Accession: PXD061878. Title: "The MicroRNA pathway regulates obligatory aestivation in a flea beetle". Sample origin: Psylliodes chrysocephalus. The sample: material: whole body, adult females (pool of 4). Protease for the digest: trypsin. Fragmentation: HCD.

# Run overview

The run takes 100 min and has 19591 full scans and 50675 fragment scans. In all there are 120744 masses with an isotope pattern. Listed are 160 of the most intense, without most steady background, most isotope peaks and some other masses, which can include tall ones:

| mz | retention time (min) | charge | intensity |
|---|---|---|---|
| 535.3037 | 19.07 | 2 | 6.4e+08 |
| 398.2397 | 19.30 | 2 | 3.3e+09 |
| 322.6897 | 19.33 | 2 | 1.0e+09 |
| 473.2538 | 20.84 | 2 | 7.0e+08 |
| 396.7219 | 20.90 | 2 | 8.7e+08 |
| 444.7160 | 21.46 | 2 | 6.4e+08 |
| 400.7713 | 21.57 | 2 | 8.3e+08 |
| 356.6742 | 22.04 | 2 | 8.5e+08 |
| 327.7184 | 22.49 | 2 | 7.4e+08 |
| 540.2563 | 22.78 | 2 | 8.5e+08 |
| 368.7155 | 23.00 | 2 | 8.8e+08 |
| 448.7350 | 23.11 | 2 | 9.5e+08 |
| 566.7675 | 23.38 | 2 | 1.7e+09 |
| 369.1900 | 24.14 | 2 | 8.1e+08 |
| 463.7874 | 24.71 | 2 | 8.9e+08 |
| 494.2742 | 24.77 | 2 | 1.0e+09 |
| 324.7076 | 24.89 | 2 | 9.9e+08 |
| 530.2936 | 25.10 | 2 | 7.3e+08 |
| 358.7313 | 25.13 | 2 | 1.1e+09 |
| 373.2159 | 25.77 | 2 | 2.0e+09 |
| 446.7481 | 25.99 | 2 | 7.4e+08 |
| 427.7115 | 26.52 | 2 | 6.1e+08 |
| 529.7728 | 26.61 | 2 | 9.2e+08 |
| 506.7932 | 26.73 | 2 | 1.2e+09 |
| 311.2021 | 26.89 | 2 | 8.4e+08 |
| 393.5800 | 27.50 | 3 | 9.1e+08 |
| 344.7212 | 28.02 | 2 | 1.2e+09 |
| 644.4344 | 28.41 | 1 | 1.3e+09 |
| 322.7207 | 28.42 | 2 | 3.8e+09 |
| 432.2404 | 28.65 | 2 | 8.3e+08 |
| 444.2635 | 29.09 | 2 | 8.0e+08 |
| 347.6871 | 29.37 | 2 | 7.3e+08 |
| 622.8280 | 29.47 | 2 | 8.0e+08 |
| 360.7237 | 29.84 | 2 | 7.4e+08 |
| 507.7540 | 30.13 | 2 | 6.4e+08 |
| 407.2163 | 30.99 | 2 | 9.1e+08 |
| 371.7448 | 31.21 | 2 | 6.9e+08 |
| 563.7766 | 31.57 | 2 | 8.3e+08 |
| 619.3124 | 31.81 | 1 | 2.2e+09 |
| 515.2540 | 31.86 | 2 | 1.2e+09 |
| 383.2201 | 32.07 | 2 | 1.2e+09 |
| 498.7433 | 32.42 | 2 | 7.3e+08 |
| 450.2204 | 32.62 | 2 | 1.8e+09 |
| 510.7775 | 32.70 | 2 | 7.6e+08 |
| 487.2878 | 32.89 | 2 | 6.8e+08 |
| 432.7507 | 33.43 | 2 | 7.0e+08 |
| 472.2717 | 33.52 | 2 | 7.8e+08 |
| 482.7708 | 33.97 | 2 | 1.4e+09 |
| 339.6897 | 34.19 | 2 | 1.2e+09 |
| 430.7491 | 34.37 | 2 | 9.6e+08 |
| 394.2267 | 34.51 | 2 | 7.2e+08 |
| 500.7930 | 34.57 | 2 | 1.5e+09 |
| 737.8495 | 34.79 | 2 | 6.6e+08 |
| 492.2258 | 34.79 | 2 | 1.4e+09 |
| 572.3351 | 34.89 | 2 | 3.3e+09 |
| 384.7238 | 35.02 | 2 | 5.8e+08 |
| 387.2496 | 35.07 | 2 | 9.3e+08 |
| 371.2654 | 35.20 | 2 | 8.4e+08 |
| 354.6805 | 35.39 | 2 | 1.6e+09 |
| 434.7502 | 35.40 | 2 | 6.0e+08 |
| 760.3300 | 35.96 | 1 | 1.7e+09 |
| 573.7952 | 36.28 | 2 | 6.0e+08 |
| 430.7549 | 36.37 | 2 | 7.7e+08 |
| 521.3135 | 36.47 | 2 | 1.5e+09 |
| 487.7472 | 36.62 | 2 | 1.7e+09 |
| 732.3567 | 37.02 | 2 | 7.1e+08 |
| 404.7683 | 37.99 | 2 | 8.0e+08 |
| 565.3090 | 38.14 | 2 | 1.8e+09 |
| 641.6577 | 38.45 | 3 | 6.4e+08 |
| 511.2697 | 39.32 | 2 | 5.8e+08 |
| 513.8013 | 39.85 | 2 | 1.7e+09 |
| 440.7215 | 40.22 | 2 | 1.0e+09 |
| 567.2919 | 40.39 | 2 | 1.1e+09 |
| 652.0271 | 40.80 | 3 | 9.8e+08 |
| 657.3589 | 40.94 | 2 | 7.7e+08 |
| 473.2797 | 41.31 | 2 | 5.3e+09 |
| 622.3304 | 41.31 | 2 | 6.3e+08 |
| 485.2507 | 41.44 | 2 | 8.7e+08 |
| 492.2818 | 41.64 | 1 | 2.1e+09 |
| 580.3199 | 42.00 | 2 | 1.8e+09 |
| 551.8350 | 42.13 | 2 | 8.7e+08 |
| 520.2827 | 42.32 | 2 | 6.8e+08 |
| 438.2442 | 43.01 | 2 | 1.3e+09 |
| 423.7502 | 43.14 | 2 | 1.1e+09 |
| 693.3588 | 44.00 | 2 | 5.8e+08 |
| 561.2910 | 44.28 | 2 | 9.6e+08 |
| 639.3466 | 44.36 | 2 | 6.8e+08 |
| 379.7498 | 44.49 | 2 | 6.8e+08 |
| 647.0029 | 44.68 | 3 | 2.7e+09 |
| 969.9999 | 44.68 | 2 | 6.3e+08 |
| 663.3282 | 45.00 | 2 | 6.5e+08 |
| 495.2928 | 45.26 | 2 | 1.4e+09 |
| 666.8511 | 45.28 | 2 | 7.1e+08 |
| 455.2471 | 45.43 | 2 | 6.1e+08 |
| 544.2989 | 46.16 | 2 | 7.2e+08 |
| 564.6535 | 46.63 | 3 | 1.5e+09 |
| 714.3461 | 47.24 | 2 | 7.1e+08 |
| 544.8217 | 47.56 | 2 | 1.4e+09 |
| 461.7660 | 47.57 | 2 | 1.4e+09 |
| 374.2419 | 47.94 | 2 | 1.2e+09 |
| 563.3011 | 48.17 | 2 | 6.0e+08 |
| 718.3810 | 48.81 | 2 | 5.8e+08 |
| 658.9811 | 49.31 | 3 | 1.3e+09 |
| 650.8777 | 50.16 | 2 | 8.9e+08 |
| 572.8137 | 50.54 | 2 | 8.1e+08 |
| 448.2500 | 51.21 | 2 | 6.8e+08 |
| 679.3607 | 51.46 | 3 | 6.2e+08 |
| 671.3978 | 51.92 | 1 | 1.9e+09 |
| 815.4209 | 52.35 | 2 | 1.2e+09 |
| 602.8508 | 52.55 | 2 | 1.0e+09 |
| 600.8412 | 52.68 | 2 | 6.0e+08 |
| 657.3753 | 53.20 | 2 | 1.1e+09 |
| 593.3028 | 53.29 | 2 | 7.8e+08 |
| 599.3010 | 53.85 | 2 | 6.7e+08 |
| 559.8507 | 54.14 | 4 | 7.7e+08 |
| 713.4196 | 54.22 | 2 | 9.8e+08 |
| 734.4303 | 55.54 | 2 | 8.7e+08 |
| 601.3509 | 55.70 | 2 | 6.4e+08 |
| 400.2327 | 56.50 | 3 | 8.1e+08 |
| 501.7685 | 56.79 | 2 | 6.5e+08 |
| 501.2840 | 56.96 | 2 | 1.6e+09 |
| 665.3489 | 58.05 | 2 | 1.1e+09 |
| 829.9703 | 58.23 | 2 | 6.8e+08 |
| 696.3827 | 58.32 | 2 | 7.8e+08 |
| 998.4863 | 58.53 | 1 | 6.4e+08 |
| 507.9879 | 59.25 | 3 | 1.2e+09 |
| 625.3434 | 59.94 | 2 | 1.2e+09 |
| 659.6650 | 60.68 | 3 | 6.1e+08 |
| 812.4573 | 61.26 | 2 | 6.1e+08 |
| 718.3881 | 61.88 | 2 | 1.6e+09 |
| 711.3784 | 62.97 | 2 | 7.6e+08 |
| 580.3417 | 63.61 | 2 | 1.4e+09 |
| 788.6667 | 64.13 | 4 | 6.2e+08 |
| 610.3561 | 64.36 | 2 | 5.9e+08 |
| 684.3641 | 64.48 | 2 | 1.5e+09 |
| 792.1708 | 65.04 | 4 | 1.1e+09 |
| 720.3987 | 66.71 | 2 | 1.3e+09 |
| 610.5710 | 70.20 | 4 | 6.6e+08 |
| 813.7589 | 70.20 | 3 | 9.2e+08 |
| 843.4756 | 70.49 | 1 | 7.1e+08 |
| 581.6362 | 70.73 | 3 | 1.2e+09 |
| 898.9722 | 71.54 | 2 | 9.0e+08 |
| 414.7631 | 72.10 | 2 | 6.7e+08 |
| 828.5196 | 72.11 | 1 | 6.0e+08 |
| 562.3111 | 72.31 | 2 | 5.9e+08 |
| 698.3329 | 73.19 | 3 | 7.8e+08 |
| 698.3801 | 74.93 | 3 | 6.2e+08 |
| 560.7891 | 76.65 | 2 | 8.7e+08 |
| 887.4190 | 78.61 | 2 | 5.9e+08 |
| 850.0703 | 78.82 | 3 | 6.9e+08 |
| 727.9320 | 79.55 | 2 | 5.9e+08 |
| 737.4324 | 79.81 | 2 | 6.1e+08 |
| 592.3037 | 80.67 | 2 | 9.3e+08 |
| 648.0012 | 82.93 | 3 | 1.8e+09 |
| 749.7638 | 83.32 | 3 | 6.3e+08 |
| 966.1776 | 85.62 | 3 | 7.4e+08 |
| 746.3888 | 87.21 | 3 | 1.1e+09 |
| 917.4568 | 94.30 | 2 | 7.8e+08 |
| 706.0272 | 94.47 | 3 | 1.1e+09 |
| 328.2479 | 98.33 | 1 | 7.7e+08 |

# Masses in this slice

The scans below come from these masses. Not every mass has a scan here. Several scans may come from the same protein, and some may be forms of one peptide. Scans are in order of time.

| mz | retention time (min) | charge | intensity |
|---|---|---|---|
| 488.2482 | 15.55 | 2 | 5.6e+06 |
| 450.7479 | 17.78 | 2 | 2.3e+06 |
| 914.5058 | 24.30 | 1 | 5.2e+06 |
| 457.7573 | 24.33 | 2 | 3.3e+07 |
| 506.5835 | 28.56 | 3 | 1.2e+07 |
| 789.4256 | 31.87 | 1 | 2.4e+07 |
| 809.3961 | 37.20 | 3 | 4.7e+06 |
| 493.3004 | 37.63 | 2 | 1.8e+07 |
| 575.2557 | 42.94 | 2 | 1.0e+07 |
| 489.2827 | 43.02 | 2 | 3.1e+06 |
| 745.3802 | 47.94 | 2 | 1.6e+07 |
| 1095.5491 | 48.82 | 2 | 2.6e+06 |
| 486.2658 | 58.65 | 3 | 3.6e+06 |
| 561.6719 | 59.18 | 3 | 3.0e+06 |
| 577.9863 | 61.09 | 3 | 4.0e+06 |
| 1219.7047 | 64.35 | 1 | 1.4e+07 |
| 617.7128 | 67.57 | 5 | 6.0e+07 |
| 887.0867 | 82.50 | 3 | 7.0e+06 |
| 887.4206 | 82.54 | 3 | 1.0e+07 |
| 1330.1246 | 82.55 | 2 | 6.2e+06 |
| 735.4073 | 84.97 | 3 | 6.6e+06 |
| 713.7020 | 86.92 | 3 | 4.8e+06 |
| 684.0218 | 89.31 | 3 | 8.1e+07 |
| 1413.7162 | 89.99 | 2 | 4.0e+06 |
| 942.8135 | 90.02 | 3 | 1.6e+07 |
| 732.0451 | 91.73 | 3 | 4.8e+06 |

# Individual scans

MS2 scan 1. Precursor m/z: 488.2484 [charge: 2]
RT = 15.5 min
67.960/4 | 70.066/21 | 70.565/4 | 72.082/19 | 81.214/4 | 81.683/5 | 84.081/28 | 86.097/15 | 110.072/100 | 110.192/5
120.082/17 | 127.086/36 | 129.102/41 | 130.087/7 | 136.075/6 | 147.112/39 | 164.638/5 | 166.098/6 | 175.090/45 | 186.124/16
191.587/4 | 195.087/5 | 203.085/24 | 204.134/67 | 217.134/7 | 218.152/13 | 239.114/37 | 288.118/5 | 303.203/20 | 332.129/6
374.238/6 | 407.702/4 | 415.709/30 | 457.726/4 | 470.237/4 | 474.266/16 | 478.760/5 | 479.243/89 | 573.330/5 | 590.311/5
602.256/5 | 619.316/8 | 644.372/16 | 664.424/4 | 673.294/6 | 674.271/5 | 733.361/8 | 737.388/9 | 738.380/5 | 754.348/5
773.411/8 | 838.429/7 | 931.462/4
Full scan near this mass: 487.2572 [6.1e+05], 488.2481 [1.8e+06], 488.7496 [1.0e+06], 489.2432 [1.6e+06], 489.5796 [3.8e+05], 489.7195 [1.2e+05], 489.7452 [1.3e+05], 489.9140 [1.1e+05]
Assignment: HTFSEAVGK, confident, 99%
From: Isopropylmalate dehydrogenase-like domain-containing protein (PSYICH_LOCUS6603, A0A9P0CSI2)
Peak annotations: {"imm V": 72.08, "imm K-NH3": 84.08, "imm H": 110.07, "imm F": 120.08, "y(1)-H2O+": 129.10, "y(1)-NH3+": 130.09, "y(1)+": 147.11, "y(2)-H2O+": 186.12, "y(2)+": 204.13, "b(2)+": 239.11, "int. SEA": 288.12, "y(3)+": 303.20, "y(4)+": 374.24, "parent-H2O++": 479.24, "y(6)+": 590.31, "b(5)+": 602.26, "b(6)+": 673.29, "y(7)+": 737.39, "b(7)-H2O+": 754.35, "y(8)+": 838.43}

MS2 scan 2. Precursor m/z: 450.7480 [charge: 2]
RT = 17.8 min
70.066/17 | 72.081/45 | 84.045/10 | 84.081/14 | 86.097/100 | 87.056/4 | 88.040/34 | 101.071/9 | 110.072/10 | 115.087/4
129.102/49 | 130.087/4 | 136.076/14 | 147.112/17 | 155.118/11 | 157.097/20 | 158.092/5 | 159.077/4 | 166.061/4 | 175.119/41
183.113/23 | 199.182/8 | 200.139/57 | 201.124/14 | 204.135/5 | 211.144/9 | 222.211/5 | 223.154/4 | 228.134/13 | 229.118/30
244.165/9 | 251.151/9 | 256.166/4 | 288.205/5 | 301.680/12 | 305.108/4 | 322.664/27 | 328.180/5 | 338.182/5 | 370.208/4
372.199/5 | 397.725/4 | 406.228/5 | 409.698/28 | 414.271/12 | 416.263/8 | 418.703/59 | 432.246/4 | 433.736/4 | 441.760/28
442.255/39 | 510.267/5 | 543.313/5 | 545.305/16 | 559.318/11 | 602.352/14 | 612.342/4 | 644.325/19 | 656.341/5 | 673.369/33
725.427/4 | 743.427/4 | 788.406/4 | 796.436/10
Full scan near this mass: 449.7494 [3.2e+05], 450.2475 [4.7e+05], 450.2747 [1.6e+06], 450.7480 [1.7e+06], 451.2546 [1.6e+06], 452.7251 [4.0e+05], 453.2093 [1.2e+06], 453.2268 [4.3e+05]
Assignment: NLQEQIR, fairly confident, 95%
From: glutamine--fructose-6-phosphate transaminase (isomerizing) (PSYICH_LOCUS6960, A0A9P0CR96)
Peak annotations: {"imm E-H2O": 84.05, "imm L/I": 86.10, "a(1)+": 87.06, "imm Q": 101.07, "y(1)-NH3+": 158.09, "y(1)+": 175.12, "a(2)+": 200.14, "b(2)+": 228.13, "y(2)+": 288.21, "y(5)-H2O++": 328.18, "b(3)-H2O+": 338.18, "y(3)+": 416.26, "y(4)+": 545.31, "y(5)-NH3+": 656.34, "y(5)+": 673.37}

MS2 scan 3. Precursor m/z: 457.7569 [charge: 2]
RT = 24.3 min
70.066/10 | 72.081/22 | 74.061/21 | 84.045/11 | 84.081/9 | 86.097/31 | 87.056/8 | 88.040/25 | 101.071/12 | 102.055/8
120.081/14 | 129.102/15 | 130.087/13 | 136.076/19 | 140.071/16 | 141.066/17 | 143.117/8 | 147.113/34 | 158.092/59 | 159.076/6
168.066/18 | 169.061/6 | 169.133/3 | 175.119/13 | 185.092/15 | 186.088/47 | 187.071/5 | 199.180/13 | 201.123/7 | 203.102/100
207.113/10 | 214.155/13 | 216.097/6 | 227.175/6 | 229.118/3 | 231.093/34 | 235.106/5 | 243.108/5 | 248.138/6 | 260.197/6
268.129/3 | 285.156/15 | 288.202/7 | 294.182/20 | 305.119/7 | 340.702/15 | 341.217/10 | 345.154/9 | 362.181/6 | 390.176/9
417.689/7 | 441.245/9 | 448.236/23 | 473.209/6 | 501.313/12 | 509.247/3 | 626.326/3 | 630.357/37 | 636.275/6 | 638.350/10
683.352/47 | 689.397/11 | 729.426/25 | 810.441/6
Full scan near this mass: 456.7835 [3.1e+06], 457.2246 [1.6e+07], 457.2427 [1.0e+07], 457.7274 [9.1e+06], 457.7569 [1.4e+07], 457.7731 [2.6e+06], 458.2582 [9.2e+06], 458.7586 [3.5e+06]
Assignment: NAVENVLR, confident, 99%
From: Isopropylmalate dehydrogenase-like domain-containing protein (PSYICH_LOCUS6603, A0A9P0CSI2)
Peak annotations: {"imm V": 72.08, "imm E-H2O": 84.05, "imm L/I": 86.10, "a(1)+": 87.06, "imm E": 102.06, "a(2)+": 158.09, "b(2)-NH3+": 169.06, "y(1)+": 175.12, "b(2)+": 186.09, "b(3)-NH3+": 268.13, "b(3)+": 285.16, "y(2)+": 288.20, "y(4)+": 501.31, "y(5)+": 630.36, "y(6)+": 729.43}

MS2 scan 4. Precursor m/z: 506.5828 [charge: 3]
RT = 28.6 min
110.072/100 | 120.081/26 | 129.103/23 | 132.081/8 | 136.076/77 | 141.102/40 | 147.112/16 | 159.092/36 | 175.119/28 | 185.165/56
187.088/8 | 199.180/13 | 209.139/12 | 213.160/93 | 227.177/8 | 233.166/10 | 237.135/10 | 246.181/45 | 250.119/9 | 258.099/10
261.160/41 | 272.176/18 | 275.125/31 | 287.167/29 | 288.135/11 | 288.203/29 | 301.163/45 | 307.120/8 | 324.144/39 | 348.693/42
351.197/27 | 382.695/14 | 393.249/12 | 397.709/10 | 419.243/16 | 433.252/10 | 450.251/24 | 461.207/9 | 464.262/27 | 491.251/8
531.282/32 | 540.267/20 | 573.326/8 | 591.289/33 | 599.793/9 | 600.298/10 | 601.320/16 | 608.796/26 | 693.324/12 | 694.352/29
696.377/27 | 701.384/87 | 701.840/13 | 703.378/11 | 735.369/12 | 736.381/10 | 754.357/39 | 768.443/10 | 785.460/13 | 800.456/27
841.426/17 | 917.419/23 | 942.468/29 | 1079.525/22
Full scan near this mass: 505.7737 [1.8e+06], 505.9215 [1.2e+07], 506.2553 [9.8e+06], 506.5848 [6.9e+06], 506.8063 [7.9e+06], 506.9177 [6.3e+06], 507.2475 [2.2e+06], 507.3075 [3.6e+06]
Assignment: HVNLHYYGDMIR, confident, 99%
From: Isopropylmalate dehydrogenase-like domain-containing protein (PSYICH_LOCUS6603, A0A9P0CSI2)
Peak annotations: {"imm H": 110.07, "imm Y": 136.08, "y(1)+": 175.12, "a(2)+": 209.14, "b(2)+": 237.14, "y(2)+": 288.20, "b(5)++": 301.16, "b(6)++": 382.70, "y(3)+": 419.24, "b(4)+": 464.26, "a(5)+": 573.33, "y(5)+": 591.29, "b(5)+": 601.32, "y(6)+": 754.36, "y(7)+": 917.42}

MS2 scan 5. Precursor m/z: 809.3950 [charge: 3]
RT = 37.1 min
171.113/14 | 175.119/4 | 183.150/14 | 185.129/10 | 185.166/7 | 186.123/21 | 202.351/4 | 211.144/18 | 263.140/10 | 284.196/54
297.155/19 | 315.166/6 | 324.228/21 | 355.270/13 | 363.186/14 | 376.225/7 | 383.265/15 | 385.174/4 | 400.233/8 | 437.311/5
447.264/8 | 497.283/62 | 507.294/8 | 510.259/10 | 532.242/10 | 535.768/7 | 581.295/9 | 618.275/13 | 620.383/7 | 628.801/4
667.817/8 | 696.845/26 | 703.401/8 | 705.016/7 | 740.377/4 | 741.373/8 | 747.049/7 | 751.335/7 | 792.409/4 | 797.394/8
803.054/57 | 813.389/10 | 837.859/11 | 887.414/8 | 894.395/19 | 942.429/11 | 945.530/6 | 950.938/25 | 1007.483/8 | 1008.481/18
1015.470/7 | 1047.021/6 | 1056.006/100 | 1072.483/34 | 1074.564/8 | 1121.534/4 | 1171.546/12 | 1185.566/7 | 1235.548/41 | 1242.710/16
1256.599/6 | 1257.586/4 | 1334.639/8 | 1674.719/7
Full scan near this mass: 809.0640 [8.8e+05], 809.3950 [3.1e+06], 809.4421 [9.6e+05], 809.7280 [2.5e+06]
Assignment: EGKPIIIC(cam)EEADKETMAFSEK via the M+1 peak, confident, 99%
From: glutamine--fructose-6-phosphate transaminase (isomerizing) (PSYICH_LOCUS6960, A0A9P0CR96)
Peak annotations: {"b(3)-H2O+": 297.16, "b(3)+": 315.17, "int. PII": 324.23, "y(3)+": 363.19, "b(5)-H2O+": 507.29, "y(4)+": 510.26, "y(9)++": 535.77, "y(5)+": 581.30, "b(6)-H2O+": 620.38, "y(11)++": 628.80, "parent-H2O+++": 803.05, "y(7)+": 813.39, "y(14)++": 837.86, "y(15)++": 894.40, "y(8)+": 942.43, "y(16)++": 950.94, "y(17)++": 1007.48, "y(18)-H2O++": 1047.02, "y(18)++": 1056.01, "y(10)+": 1185.57, "y(11)+": 1256.60, "y(14)+": 1674.72}

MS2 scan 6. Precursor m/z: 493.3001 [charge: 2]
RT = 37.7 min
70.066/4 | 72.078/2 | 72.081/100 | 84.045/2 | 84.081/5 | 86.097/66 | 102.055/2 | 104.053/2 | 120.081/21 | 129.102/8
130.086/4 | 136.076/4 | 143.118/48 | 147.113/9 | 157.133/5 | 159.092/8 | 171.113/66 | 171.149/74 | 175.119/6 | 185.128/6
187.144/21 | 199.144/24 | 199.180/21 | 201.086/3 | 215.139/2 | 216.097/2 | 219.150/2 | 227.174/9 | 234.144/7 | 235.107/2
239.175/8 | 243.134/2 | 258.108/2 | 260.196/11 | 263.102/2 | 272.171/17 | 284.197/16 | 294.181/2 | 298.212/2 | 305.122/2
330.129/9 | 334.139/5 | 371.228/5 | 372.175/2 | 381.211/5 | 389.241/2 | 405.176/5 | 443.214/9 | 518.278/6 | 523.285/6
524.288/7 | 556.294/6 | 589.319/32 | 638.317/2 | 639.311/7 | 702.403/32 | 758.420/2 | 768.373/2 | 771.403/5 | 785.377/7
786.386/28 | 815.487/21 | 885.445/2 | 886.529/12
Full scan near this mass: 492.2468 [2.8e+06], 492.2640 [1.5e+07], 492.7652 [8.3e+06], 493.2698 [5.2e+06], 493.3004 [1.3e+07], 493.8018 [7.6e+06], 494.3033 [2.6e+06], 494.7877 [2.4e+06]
Assignment: VALLAEEIK, confident, 99%
From: glutamine--fructose-6-phosphate transaminase (isomerizing) (PSYICH_LOCUS6960, A0A9P0CR96)
Peak annotations: {"imm V": 72.08, "imm E-H2O": 84.05, "imm K-NH3": 84.08, "imm L/I": 86.10, "imm E": 102.06, "y(1)-H2O+": 129.10, "y(1)-NH3+": 130.09, "a(2)+": 143.12, "y(1)+": 147.11, "int. AL-CO": 157.13, "b(2)+": 171.11, "int. AL": 185.13, "int. LL-CO": 199.18, "int. AE": 201.09, "int. EI-CO": 215.14, "int. LL": 227.17, "int. EI": 243.13, "y(2)+": 260.20, "b(3)+": 284.20, "int. ALL": 298.21, "int. AEE": 330.13, "y(3)-H2O+": 371.23, "int. EEI": 372.18, "y(3)+": 389.24, "int. LAEE": 443.21, "y(4)+": 518.28, "y(5)+": 589.32, "y(6)+": 702.40, "y(7)+": 815.49, "y(8)+": 886.53}

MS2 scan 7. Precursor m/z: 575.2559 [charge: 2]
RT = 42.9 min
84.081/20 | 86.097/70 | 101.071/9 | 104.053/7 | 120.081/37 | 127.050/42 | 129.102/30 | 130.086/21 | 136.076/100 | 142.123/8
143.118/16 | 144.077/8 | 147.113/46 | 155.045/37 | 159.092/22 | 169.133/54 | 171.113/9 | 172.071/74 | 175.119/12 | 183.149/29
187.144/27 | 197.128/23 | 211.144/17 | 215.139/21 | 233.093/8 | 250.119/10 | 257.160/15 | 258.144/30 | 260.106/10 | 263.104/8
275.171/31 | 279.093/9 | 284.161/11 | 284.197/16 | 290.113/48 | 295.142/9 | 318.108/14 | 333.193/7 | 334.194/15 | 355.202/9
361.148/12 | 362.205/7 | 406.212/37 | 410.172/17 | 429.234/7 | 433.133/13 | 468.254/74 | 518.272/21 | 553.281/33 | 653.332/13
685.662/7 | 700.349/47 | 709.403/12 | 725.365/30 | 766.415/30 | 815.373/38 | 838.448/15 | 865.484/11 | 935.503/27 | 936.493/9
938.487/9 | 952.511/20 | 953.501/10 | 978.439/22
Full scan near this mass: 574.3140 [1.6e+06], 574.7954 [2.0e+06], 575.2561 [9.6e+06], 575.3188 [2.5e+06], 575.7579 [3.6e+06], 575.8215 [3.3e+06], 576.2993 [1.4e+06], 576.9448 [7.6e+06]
Assignment: GNYDFFMQK, confident, 99%
From: glutamine--fructose-6-phosphate transaminase (isomerizing) (PSYICH_LOCUS6960, A0A9P0CR96)
Peak annotations: {"imm K-NH3": 84.08, "imm Q": 101.07, "imm M": 104.05, "imm F": 120.08, "y(1)-H2O+": 129.10, "y(1)-NH3+": 130.09, "imm Y": 136.08, "a(2)+": 144.08, "y(1)+": 147.11, "b(2)-NH3+": 155.05, "b(2)+": 172.07, "y(2)-H2O+": 257.16, "y(2)-NH3+": 258.14, "y(2)+": 275.17, "b(3)-NH3+": 318.11, "y(3)+": 406.21, "int. DFF": 410.17, "b(4)-NH3+": 433.13, "y(4)+": 553.28, "y(5)+": 700.35, "y(6)+": 815.37, "y(7)+": 978.44}

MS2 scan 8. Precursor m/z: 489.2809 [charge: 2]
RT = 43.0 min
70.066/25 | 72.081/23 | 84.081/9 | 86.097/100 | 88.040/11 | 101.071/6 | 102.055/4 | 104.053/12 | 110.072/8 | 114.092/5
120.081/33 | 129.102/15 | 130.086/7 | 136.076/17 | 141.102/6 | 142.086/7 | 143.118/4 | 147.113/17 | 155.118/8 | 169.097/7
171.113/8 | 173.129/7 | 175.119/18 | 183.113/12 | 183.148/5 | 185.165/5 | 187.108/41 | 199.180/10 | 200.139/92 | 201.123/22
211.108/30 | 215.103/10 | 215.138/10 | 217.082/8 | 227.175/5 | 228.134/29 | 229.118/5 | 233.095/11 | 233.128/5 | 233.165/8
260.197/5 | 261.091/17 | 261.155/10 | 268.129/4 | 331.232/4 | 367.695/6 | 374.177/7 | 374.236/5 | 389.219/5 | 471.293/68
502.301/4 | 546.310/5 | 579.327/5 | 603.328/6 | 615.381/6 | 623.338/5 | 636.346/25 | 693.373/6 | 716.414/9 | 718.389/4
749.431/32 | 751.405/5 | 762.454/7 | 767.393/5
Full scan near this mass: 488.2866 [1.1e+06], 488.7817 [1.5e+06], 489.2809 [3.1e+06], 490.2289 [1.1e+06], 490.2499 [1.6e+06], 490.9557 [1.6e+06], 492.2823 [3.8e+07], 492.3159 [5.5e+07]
Assignment: no confident match

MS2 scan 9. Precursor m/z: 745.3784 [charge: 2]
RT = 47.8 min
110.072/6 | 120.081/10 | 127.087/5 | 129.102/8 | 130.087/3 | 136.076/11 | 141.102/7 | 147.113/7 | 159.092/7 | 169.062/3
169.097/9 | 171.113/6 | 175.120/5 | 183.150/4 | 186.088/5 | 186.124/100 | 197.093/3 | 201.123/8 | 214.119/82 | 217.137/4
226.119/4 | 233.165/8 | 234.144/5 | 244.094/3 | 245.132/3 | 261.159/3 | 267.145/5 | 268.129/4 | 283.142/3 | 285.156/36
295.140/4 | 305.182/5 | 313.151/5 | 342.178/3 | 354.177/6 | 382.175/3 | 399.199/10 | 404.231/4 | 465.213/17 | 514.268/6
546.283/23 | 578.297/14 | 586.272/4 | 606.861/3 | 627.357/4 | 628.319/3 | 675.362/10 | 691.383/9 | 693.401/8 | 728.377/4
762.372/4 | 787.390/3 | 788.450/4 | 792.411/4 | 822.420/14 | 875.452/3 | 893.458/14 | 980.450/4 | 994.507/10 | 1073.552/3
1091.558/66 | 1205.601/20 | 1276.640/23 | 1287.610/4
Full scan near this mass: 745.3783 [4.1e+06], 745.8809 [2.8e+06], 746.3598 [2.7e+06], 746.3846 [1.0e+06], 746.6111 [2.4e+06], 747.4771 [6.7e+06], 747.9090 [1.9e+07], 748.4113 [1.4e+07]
Assignment: NVANPTAMLLC(cam)ASK, confident, 99%
From: Isopropylmalate dehydrogenase-like domain-containing protein (PSYICH_LOCUS6603, A0A9P0CSI2)
Peak annotations: {"y(1)-H2O+": 129.10, "y(1)-NH3+": 130.09, "y(1)+": 147.11, "int. VA": 171.11, "int. AN": 186.09, "a(2)+": 186.12, "b(2)-NH3+": 197.09, "b(2)+": 214.12, "int. ML-CO": 217.14, "y(2)+": 234.14, "int. ML": 245.13, "b(3)-H2O+": 267.15, "b(3)-NH3+": 268.13, "int. ANP": 283.14, "b(3)+": 285.16, "int. NPT-H2O": 295.14, "y(3)+": 305.18, "int. NPT": 313.15, "b(4)-NH3+": 382.18, "b(4)+": 399.20, "y(4)+": 465.21, "int. PTAML": 514.27, "y(10)++": 546.28, "y(5)+": 578.30, "int. PTAMLL": 627.36, "y(6)+": 691.38, "y(7)+": 822.42, "y(8)-H2O+": 875.45, "y(8)+": 893.46, "y(9)+": 994.51, "y(10)-H2O+": 1073.55, "y(10)+": 1091.56, "y(11)+": 1205.60, "y(12)+": 1276.64}

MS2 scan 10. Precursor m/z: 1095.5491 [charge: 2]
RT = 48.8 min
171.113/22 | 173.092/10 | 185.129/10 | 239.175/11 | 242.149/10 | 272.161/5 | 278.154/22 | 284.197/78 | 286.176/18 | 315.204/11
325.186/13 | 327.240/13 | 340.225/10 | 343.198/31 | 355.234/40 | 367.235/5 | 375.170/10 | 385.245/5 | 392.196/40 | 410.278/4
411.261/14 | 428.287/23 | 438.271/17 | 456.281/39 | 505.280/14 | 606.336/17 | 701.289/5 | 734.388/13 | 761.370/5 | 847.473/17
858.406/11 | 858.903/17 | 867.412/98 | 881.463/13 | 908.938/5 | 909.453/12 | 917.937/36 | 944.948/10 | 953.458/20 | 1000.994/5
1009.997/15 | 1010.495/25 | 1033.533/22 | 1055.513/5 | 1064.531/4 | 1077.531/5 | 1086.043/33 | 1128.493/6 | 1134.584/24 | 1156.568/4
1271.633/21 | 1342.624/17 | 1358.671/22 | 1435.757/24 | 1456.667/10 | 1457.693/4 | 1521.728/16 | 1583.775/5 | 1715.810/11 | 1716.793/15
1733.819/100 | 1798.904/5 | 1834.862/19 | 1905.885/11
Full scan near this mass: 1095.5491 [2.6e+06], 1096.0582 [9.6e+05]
Assignment: GILATPDYSHTGELQTLNMK via the M+1 peak, confident, 99%
From: Isopropylmalate dehydrogenase-like domain-containing protein (PSYICH_LOCUS6603, A0A9P0CSI2)
Peak annotations: {"b(2)+": 171.11, "int. AT": 173.09, "int. LA": 185.13, "int. LQ": 242.15, "y(2)+": 278.15, "b(3)+": 284.20, "int. LAT": 286.18, "int. LQT-H2O": 325.19, "a(4)+": 327.24, "int. LQT": 343.20, "b(4)+": 355.23, "y(3)-NH3+": 375.17, "y(3)+": 392.20, "a(5)+": 428.29, "b(5)-H2O+": 438.27, "b(5)+": 456.28, "y(4)+": 505.28, "y(5)+": 606.34, "int. PDYSHT": 701.29, "y(6)+": 734.39, "y(13)++": 761.37, "y(7)+": 847.47, "y(15)-H2O++": 858.41, "y(15)-NH3++": 858.90, "y(15)++": 867.41, "y(16)-H2O++": 908.94, "y(16)++": 917.94, "y(17)-NH3++": 944.95, "y(17)++": 953.46, "y(18)-H2O++": 1000.99, "y(18)++": 1010.00, "y(18)++ 13C": 1010.50, "y(9)+": 1033.53, "b(10)+": 1055.51, "parent-H2O++": 1086.04, "y(10)+": 1134.58, "b(11)+": 1156.57, "y(11)+": 1271.63, "b(13)+": 1342.62, "y(12)+": 1358.67, "y(13)+": 1521.73, "b(15)+": 1583.78, "y(15)-H2O+": 1715.81, "y(15)-NH3+": 1716.79, "y(15)+": 1733.82, "y(16)+": 1834.86, "y(17)+": 1905.89}

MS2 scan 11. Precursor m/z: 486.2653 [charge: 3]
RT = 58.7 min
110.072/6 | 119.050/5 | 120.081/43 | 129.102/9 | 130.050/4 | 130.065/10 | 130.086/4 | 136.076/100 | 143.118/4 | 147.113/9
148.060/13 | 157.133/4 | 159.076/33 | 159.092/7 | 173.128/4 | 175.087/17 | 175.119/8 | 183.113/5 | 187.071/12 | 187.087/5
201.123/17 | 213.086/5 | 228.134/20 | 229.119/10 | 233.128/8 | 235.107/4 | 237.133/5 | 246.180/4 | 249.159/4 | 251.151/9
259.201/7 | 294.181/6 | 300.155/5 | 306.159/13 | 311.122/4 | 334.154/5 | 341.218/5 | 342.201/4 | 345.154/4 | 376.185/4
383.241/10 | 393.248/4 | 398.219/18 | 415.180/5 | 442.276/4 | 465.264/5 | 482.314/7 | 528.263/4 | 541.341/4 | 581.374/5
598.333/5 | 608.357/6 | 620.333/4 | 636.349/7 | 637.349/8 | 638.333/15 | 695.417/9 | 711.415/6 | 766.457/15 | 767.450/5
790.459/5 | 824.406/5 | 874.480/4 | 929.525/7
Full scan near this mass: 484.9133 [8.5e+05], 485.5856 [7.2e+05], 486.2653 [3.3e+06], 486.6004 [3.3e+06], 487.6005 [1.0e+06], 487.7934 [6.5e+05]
Assignment: N(deam)ALDLYANVVHVK, confident, 98%
From: Isopropylmalate dehydrogenase-like domain-containing protein (PSYICH_LOCUS6603, A0A9P0CSI2)
Peak annotations: {"imm H": 110.07, "y(1)-H2O+": 129.10, "y(1)-NH3+": 130.09, "imm Y": 136.08, "y(1)+": 147.11, "a(2)+": 159.08, "b(2)+": 187.07, "y(2)+": 246.18, "b(3)+": 300.16, "int. LDL": 342.20, "y(3)+": 383.24, "b(4)+": 415.18, "y(8)++": 465.26, "y(4)+": 482.31, "b(5)+": 528.26, "y(5)+": 581.37, "y(6)+": 695.42, "y(7)+": 766.46, "y(8)+": 929.53}

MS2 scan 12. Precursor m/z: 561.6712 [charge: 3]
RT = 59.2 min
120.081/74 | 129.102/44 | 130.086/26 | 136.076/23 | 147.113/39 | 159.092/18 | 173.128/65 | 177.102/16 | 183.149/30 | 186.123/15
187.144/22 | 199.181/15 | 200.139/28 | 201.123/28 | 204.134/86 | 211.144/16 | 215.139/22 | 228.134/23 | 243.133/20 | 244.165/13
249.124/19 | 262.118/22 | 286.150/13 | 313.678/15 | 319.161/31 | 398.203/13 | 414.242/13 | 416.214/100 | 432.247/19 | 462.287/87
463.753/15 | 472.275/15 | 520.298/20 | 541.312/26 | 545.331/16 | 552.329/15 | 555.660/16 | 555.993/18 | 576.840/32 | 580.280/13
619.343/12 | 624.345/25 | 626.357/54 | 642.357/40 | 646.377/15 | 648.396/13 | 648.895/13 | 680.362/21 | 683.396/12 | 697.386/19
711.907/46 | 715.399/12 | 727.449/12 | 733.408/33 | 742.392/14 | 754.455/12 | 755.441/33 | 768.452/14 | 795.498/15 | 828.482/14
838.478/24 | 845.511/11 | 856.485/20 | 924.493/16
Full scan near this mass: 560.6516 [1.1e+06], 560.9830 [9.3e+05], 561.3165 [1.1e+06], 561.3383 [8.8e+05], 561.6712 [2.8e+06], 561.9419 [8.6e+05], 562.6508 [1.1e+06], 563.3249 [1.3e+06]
Assignment: RREEILELLVNGLK via the M+1 peak, confident, 99%
From: glutamine--fructose-6-phosphate transaminase (isomerizing) (PSYICH_LOCUS6960, A0A9P0CR96)
Peak annotations: {"y(1)-H2O+": 129.10, "y(1)-NH3+": 130.09, "y(1)+": 147.11, "b(4)++": 286.15, "b(7)++": 463.75, "b(8)++": 520.30, "parent-NH3+++": 555.66, "parent-NH3+++ 13C": 555.99, "b(9)++": 576.84, "b(11)++": 683.40, "b(12)++": 711.91, "b(13)++": 768.45}

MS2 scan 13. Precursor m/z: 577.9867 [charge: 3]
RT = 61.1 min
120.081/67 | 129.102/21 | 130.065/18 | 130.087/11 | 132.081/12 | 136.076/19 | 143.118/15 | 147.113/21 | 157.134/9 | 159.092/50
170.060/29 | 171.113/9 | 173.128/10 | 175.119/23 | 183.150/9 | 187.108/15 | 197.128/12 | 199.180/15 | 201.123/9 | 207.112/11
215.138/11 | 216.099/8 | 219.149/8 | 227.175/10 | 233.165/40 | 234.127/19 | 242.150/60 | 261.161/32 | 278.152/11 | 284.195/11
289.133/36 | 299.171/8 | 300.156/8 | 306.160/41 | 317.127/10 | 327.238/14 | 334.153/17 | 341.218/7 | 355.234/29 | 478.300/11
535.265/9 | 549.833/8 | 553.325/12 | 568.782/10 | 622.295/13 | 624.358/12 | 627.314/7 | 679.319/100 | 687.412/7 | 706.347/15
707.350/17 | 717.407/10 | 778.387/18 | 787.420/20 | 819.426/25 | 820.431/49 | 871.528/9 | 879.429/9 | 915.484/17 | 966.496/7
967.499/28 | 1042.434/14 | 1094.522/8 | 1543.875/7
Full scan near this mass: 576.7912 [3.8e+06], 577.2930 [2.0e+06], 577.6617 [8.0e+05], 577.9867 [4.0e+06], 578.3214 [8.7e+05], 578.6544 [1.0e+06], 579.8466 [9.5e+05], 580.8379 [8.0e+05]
Assignment: GALIIGITNTVGSSIC(cam)R, confident, 99%
From: glutamine--fructose-6-phosphate transaminase (isomerizing) (PSYICH_LOCUS6960, A0A9P0CR96)
Peak annotations: {"y(1)+": 175.12, "b(3)+": 242.15, "int. IIG": 284.20, "a(4)+": 327.24, "b(4)+": 355.23, "y(4)+": 535.27, "y(5)+": 622.30, "y(6)+": 679.32, "y(7)+": 778.39, "y(8)+": 879.43, "y(10)+": 1094.52}

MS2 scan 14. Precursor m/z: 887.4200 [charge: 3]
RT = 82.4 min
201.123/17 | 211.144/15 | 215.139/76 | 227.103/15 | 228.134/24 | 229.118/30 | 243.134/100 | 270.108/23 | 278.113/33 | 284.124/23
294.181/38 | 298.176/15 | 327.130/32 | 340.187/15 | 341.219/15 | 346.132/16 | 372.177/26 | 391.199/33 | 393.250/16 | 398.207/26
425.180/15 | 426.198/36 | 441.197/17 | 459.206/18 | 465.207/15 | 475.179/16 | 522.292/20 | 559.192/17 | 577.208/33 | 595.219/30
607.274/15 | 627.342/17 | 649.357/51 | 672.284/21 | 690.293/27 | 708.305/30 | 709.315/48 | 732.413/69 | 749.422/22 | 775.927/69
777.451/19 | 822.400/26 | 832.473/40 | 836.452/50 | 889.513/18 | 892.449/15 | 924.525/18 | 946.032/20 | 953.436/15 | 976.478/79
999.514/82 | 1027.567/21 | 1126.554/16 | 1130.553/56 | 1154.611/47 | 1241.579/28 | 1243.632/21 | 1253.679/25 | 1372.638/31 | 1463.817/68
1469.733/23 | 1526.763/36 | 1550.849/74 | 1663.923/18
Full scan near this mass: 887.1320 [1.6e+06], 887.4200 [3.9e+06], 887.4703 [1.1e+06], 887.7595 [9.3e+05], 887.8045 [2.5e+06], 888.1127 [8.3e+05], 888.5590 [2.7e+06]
Assignment: TTC(cam)TMIPGDGVGPELMYSVQEVFK via the M+1 peak, confident, 99%
From: Isopropylmalate dehydrogenase-like domain-containing protein (PSYICH_LOCUS6603, A0A9P0CSI2)
Peak annotations: {"int. PGD": 270.11, "int. GPE": 284.12, "y(2)+": 294.18, "int. PGDG": 327.13, "int. PEL": 340.19, "y(3)+": 393.25, "int. PGDGV": 426.20, "y(4)+": 522.29, "b(5)-H2O+": 577.21, "b(5)+": 595.22, "b(6)-H2O+": 690.29, "b(6)+": 708.31, "y(6)+": 749.42, "y(7)+": 836.45, "y(18)++": 976.48, "y(8)+": 999.51, "y(9)+": 1130.55, "y(10)+": 1243.63, "y(12)+": 1469.73, "y(13)+": 1526.76}

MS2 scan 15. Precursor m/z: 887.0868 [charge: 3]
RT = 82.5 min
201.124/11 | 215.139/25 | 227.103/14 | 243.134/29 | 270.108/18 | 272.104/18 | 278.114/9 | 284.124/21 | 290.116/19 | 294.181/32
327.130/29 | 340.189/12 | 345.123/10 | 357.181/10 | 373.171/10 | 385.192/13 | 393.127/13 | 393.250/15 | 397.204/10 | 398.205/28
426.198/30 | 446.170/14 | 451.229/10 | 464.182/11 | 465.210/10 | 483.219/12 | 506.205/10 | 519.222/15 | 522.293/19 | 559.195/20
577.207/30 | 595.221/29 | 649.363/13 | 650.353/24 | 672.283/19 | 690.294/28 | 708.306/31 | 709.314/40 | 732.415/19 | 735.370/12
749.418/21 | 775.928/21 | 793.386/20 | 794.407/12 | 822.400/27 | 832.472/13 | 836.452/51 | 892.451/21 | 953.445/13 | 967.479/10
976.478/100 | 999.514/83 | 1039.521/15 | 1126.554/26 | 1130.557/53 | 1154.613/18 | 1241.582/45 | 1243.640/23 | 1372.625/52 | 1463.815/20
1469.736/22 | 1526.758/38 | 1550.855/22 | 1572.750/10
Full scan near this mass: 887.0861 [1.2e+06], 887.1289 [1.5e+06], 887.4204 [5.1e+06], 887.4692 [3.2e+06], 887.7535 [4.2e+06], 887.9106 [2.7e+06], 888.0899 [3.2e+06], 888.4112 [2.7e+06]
Assignment: TTC(cam)TMIPGDGVGPELMYSVQEVFK, confident, 99%
From: Isopropylmalate dehydrogenase-like domain-containing protein (PSYICH_LOCUS6603, A0A9P0CSI2)
Peak annotations: {"int. EL-CO": 215.14, "int. PE": 227.10, "int. EL": 243.13, "int. PGD": 270.11, "int. GPE": 284.12, "y(2)+": 294.18, "int. PGDG": 327.13, "int. PEL": 340.19, "b(3)-H2O+": 345.12, "int. C(cam)TM": 393.13, "y(3)+": 393.25, "int. PGDGV": 426.20, "b(4)-H2O+": 446.17, "b(4)+": 464.18, "int. PGDGVG": 483.22, "y(4)+": 522.29, "b(5)-H2O+": 577.21, "b(5)+": 595.22, "y(5)+": 650.35, "b(6)-H2O+": 690.29, "b(6)+": 708.31, "y(12)++": 735.37, "y(6)+": 749.42, "y(7)+": 836.45, "y(18)-H2O++": 967.48, "y(18)++": 976.48, "y(8)+": 999.51, "y(9)+": 1130.56, "y(10)+": 1243.64, "y(12)+": 1469.74, "y(13)+": 1526.76}

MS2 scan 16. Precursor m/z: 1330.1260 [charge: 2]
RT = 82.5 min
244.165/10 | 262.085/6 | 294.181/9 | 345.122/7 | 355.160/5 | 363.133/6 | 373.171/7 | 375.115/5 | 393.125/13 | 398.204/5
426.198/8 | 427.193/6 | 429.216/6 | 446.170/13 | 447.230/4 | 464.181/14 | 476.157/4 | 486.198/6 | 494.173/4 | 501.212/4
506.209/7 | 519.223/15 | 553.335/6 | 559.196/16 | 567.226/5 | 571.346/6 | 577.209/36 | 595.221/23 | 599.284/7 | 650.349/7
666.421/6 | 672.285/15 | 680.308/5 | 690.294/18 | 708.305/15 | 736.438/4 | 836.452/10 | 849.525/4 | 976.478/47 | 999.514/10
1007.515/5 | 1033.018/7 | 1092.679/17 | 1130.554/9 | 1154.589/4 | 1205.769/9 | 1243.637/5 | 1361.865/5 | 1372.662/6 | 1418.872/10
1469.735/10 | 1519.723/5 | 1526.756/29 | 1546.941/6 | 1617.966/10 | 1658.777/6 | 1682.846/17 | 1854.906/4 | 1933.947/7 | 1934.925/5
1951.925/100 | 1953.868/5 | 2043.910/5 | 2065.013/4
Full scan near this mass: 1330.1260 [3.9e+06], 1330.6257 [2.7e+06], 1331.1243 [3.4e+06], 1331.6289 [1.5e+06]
Same neutral mass as scan 15, in a different charge state and at about the same time. The peaks in common include scan 15's y(5)+, y(7)+, y(8)+, y(9)+, y(10)+, y(12)+, y(13)+ and y(18)++.
Assignment: TTC(cam)TMIPGDGVGPELMYSVQEVFK, confident, 99%
From: Isopropylmalate dehydrogenase-like domain-containing protein (PSYICH_LOCUS6603, A0A9P0CSI2)
Peak annotations: {"int. TC(cam)": 262.09, "y(2)+": 294.18, "b(3)-H2O+": 345.12, "b(3)+": 363.13, "int. C(cam)TM-H2O": 375.12, "int. C(cam)TM": 393.13, "int. PGDGV": 426.20, "b(4)-H2O+": 446.17, "b(4)+": 464.18, "int. TC(cam)TM": 494.17, "int. C(cam)TMI": 506.21, "a(5)+": 567.23, "b(5)-H2O+": 577.21, "b(5)+": 595.22, "y(5)+": 650.35, "a(6)+": 680.31, "b(6)-H2O+": 690.29, "b(6)+": 708.31, "y(7)+": 836.45, "y(18)++": 976.48, "y(8)+": 999.51, "y(19)++": 1033.02, "y(9)+": 1130.55, "y(10)+": 1243.64, "y(12)+": 1469.74, "y(13)+": 1526.76, "y(15)+": 1682.85, "y(17)+": 1854.91, "y(18)-H2O+": 1933.95, "y(18)-NH3+": 1934.93, "y(19)+": 2065.01}

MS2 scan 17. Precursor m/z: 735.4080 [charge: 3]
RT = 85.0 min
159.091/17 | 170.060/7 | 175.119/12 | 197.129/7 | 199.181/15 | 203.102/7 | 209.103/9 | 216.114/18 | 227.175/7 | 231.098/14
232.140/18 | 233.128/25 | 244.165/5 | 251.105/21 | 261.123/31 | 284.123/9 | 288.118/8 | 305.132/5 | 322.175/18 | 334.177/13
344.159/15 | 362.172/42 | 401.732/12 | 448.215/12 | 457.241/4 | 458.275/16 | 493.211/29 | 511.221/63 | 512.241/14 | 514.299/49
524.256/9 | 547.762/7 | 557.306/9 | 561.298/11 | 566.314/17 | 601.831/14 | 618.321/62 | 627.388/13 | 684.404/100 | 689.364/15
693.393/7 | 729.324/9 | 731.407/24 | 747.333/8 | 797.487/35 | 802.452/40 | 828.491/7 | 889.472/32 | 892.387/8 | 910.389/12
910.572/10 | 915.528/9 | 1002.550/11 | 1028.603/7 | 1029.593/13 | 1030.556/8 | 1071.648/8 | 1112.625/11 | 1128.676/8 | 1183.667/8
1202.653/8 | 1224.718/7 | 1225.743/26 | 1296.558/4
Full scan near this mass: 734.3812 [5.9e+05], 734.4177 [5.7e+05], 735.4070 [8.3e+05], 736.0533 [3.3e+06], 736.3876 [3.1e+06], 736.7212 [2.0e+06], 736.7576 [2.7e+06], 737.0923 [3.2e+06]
Assignment: AHPNGLVLITDALSALGLTDGR, confident, 99%
From: N-acetylglucosamine-6-phosphate deacetylase (PSYICH_LOCUS6326, A0A9P0GDJ5)
Peak annotations: {"y(1)+": 175.12, "b(2)+": 209.10, "y(2)+": 232.14, "int. TDA": 288.12, "b(8)++": 401.73, "y(4)+": 448.22, "b(9)++": 458.28, "b(11)-H2O++": 557.31, "y(5)+": 561.30, "b(11)++": 566.31, "b(12)++": 601.83, "y(6)+": 618.32, "b(7)+": 689.36, "y(7)+": 731.41, "b(8)+": 802.45, "y(9)+": 889.47, "b(9)+": 915.53, "y(10)+": 1002.55, "b(12)+": 1202.65}

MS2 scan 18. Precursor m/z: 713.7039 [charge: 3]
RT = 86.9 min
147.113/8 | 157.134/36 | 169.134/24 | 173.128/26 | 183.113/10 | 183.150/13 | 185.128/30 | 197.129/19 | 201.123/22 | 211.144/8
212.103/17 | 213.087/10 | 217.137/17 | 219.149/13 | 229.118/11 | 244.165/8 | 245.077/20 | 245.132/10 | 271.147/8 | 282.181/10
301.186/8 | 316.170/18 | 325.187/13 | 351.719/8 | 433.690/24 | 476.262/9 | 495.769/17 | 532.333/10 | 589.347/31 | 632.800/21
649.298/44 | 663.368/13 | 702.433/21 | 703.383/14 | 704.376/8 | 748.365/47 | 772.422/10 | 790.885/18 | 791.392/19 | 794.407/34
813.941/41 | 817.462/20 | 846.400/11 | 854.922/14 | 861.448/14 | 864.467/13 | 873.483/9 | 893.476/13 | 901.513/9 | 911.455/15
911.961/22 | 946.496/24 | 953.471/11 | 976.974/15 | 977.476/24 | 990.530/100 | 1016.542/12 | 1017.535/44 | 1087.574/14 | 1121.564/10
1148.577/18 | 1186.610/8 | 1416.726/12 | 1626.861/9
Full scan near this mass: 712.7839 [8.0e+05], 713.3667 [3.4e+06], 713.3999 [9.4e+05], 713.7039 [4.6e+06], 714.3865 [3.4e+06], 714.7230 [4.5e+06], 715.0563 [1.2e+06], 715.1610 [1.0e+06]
Assignment: HGPLALIDEAMPVMMIIMR via the M+1 peak, confident, 99%
From: glutamine--fructose-6-phosphate transaminase (isomerizing) (PSYICH_LOCUS6960, A0A9P0CR96)
Peak annotations: {"int. PLA": 282.18, "b(7)++": 351.72, "b(5)+": 476.26, "y(8)++": 495.77, "y(4)+": 532.33, "b(6)+": 589.35, "y(5)+": 663.37, "b(7)+": 702.43, "y(6)+": 794.41, "b(8)+": 817.46, "y(7)+": 893.48, "b(9)+": 946.50, "y(8)+": 990.53, "b(10)+": 1017.54, "y(9)+": 1121.56, "b(11)+": 1148.58}

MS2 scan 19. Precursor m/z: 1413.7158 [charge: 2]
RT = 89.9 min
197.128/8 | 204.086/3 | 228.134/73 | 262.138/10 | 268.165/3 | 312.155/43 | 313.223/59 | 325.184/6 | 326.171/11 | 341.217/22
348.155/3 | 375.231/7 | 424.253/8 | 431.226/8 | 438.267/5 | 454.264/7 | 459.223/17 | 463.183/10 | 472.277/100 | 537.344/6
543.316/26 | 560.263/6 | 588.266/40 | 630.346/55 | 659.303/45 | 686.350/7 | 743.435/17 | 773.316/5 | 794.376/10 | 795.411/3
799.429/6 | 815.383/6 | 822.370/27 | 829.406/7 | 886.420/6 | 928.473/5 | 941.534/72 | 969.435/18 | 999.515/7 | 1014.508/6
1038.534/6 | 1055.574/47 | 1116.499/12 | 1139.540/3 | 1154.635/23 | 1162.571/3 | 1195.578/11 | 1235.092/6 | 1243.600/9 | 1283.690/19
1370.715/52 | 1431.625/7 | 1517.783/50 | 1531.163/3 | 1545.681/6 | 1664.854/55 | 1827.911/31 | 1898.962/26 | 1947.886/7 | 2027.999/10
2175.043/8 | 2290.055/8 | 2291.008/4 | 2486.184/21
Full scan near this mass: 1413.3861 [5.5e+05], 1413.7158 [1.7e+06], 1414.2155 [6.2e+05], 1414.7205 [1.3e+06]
Assignment: AVGIPVDFEAYFFSEVNPTLSAPLDK, confident, 99%
From: Isopropylmalate dehydrogenase-like domain-containing protein (PSYICH_LOCUS6603, A0A9P0CSI2)
Peak annotations: {"int. PV": 197.13, "b(3)+": 228.13, "y(2)+": 262.14, "int. GIP": 268.17, "int. PVD": 312.16, "a(4)+": 313.22, "int. PLD": 326.17, "b(4)+": 341.22, "int. FEA": 348.16, "y(3)+": 375.23, "b(5)+": 438.27, "y(4)-H2O+": 454.26, "int. PVDF": 459.22, "int. DFEA": 463.18, "y(4)+": 472.28, "b(6)+": 537.34, "y(5)+": 543.32, "int. PVDFE": 588.27, "y(6)+": 630.35, "int. PVDFEA": 659.30, "y(7)+": 743.44, "b(8)+": 799.43, "b(9)+": 928.47, "y(9)+": 941.53, "b(10)+": 999.52, "y(18)++": 1014.51, "y(10)-NH3+": 1038.53, "y(10)+": 1055.57, "y(11)+": 1154.64, "b(11)+": 1162.57, "y(22)-NH3++": 1235.09, "y(22)++": 1243.60, "y(12)+": 1283.69, "y(13)+": 1370.72, "y(14)+": 1517.78, "y(15)+": 1664.85, "y(16)+": 1827.91, "y(17)+": 1898.96, "y(18)+": 2028.00, "y(19)+": 2175.04, "y(20)+": 2290.06, "y(22)+": 2486.18}

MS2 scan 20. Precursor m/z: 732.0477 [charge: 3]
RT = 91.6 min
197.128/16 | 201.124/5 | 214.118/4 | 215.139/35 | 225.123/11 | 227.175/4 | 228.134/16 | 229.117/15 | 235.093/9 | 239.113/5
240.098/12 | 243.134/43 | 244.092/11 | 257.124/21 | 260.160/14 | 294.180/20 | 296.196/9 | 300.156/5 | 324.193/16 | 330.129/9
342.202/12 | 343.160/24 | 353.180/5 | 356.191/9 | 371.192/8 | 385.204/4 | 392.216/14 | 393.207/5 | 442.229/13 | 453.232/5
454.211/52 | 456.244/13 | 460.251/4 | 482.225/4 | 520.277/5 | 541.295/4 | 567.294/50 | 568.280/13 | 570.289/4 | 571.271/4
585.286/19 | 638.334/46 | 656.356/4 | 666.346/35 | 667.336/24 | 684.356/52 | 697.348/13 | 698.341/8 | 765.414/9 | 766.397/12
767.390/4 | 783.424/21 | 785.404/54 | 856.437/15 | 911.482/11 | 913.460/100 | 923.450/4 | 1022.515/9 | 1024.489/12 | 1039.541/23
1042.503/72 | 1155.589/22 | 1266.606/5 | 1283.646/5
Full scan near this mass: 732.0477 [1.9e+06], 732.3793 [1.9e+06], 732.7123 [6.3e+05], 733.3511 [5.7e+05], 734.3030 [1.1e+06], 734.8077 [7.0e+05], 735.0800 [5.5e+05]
Assignment: ELVENVVQQLEGAFALC(cam)FK, confident, 99%
From: glutamine--fructose-6-phosphate transaminase (isomerizing) (PSYICH_LOCUS6960, A0A9P0CR96)
Peak annotations: {"int. VE-CO": 201.12, "int. NV": 214.12, "a(2)+": 215.14, "b(2)-H2O+": 225.12, "int. VQ": 228.13, "int. VE": 229.12, "b(2)+": 243.13, "int. EN": 244.09, "int. QQ": 257.12, "y(2)+": 294.18, "int. LEG": 300.16, "b(3)-H2O+": 324.19, "b(3)+": 342.20, "int. VEN": 343.16, "int. QLE-H2O": 353.18, "int. VQQ": 356.19, "int. QLE": 371.19, "y(6)++": 393.21, "int. VENV": 442.23, "b(4)-H2O+": 453.23, "y(3)+": 454.21, "int. LVEN": 456.24, "y(4)+": 567.29, "b(5)+": 585.29, "y(5)+": 638.33, "b(6)-H2O+": 666.35, "b(6)-NH3+": 667.34, "b(6)+": 684.36, "y(12)-H2O++": 697.35, "b(7)-H2O+": 765.41, "b(7)-NH3+": 766.40, "b(7)+": 783.42, "y(6)+": 785.40, "y(7)+": 856.44, "b(8)+": 911.48, "y(8)+": 913.46, "b(9)-NH3+": 1022.52, "y(9)-H2O+": 1024.49, "b(9)+": 1039.54, "y(9)+": 1042.50, "y(10)+": 1155.59, "y(11)+": 1283.65}

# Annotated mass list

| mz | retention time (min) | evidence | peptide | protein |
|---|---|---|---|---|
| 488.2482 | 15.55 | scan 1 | HTFSEAVGK | Isopropylmalate dehydrogenase-like domain-containing protein (A0A9P0CSI2) |
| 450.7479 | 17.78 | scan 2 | NLQEQIR | glutamine--fructose-6-phosphate transaminase (isomerizing) (A0A9P0CR96) |
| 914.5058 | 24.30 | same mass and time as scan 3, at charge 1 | NAVENVLR | Isopropylmalate dehydrogenase-like domain-containing protein (A0A9P0CSI2) |
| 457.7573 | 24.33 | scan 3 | NAVENVLR | Isopropylmalate dehydrogenase-like domain-containing protein (A0A9P0CSI2) |
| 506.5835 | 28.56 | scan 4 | HVNLHYYGDMIR | Isopropylmalate dehydrogenase-like domain-containing protein (A0A9P0CSI2) |
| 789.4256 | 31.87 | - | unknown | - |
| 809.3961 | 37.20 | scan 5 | EGKPIIIC(cam)EEADKETMAFSEK via the M+1 peak | glutamine--fructose-6-phosphate transaminase (isomerizing) (A0A9P0CR96) |
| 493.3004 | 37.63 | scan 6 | VALLAEEIK | glutamine--fructose-6-phosphate transaminase (isomerizing) (A0A9P0CR96) |
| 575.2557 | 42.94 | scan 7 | GNYDFFMQK | glutamine--fructose-6-phosphate transaminase (isomerizing) (A0A9P0CR96) |
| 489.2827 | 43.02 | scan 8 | unknown | - |
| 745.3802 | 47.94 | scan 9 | NVANPTAMLLC(cam)ASK | Isopropylmalate dehydrogenase-like domain-containing protein (A0A9P0CSI2) |
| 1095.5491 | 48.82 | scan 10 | GILATPDYSHTGELQTLNMK via the M+1 peak | Isopropylmalate dehydrogenase-like domain-containing protein (A0A9P0CSI2) |
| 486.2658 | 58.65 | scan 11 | N(deam)ALDLYANVVHVK | Isopropylmalate dehydrogenase-like domain-containing protein (A0A9P0CSI2) |
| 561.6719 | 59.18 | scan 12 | RREEILELLVNGLK via the M+1 peak | glutamine--fructose-6-phosphate transaminase (isomerizing) (A0A9P0CR96) |
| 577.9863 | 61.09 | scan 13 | GALIIGITNTVGSSIC(cam)R | glutamine--fructose-6-phosphate transaminase (isomerizing) (A0A9P0CR96) |
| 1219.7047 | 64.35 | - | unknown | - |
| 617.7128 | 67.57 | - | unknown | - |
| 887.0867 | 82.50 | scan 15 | TTC(cam)TMIPGDGVGPELMYSVQEVFK | Isopropylmalate dehydrogenase-like domain-containing protein (A0A9P0CSI2) |
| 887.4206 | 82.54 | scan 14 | TTC(cam)TMIPGDGVGPELMYSVQEVFK via the M+1 peak | Isopropylmalate dehydrogenase-like domain-containing protein (A0A9P0CSI2) |
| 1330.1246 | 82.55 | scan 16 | TTC(cam)TMIPGDGVGPELMYSVQEVFK | Isopropylmalate dehydrogenase-like domain-containing protein (A0A9P0CSI2) |
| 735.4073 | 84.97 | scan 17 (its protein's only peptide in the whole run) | AHPNGLVLITDALSALGLTDGR | N-acetylglucosamine-6-phosphate deacetylase (A0A9P0GDJ5) (rests on one peptide) |
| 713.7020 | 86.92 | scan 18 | HGPLALIDEAMPVMMIIMR via the M+1 peak | glutamine--fructose-6-phosphate transaminase (isomerizing) (A0A9P0CR96) |
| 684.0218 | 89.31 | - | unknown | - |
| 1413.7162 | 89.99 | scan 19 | AVGIPVDFEAYFFSEVNPTLSAPLDK | Isopropylmalate dehydrogenase-like domain-containing protein (A0A9P0CSI2) |
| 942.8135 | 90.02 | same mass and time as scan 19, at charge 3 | AVGIPVDFEAYFFSEVNPTLSAPLDK | Isopropylmalate dehydrogenase-like domain-containing protein (A0A9P0CSI2) |
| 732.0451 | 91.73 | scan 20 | ELVENVVQQLEGAFALC(cam)FK | glutamine--fructose-6-phosphate transaminase (isomerizing) (A0A9P0CR96) |

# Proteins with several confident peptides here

- Scans 1, 3, 4, 9, 10, 11, 14, 15, 16 and 19: 8 peptides of Isopropylmalate dehydrogenase-like domain-containing protein (PSYICH_LOCUS6603, A0A9P0CSI2). These scans cover residues 296-345, 359-378, 381-393, 533-555 and 559-578 of its 609 residues.
- Scans 2, 5, 6, 7, 12, 13, 18 and 20: 8 peptides of glutamine--fructose-6-phosphate transaminase (isomerizing) (PSYICH_LOCUS6960, A0A9P0CR96). These scans cover residues 13-26, 57-65, 162-180, 327-335, 448-464, 520-526, 585-603 and 621-641 of its 689 residues.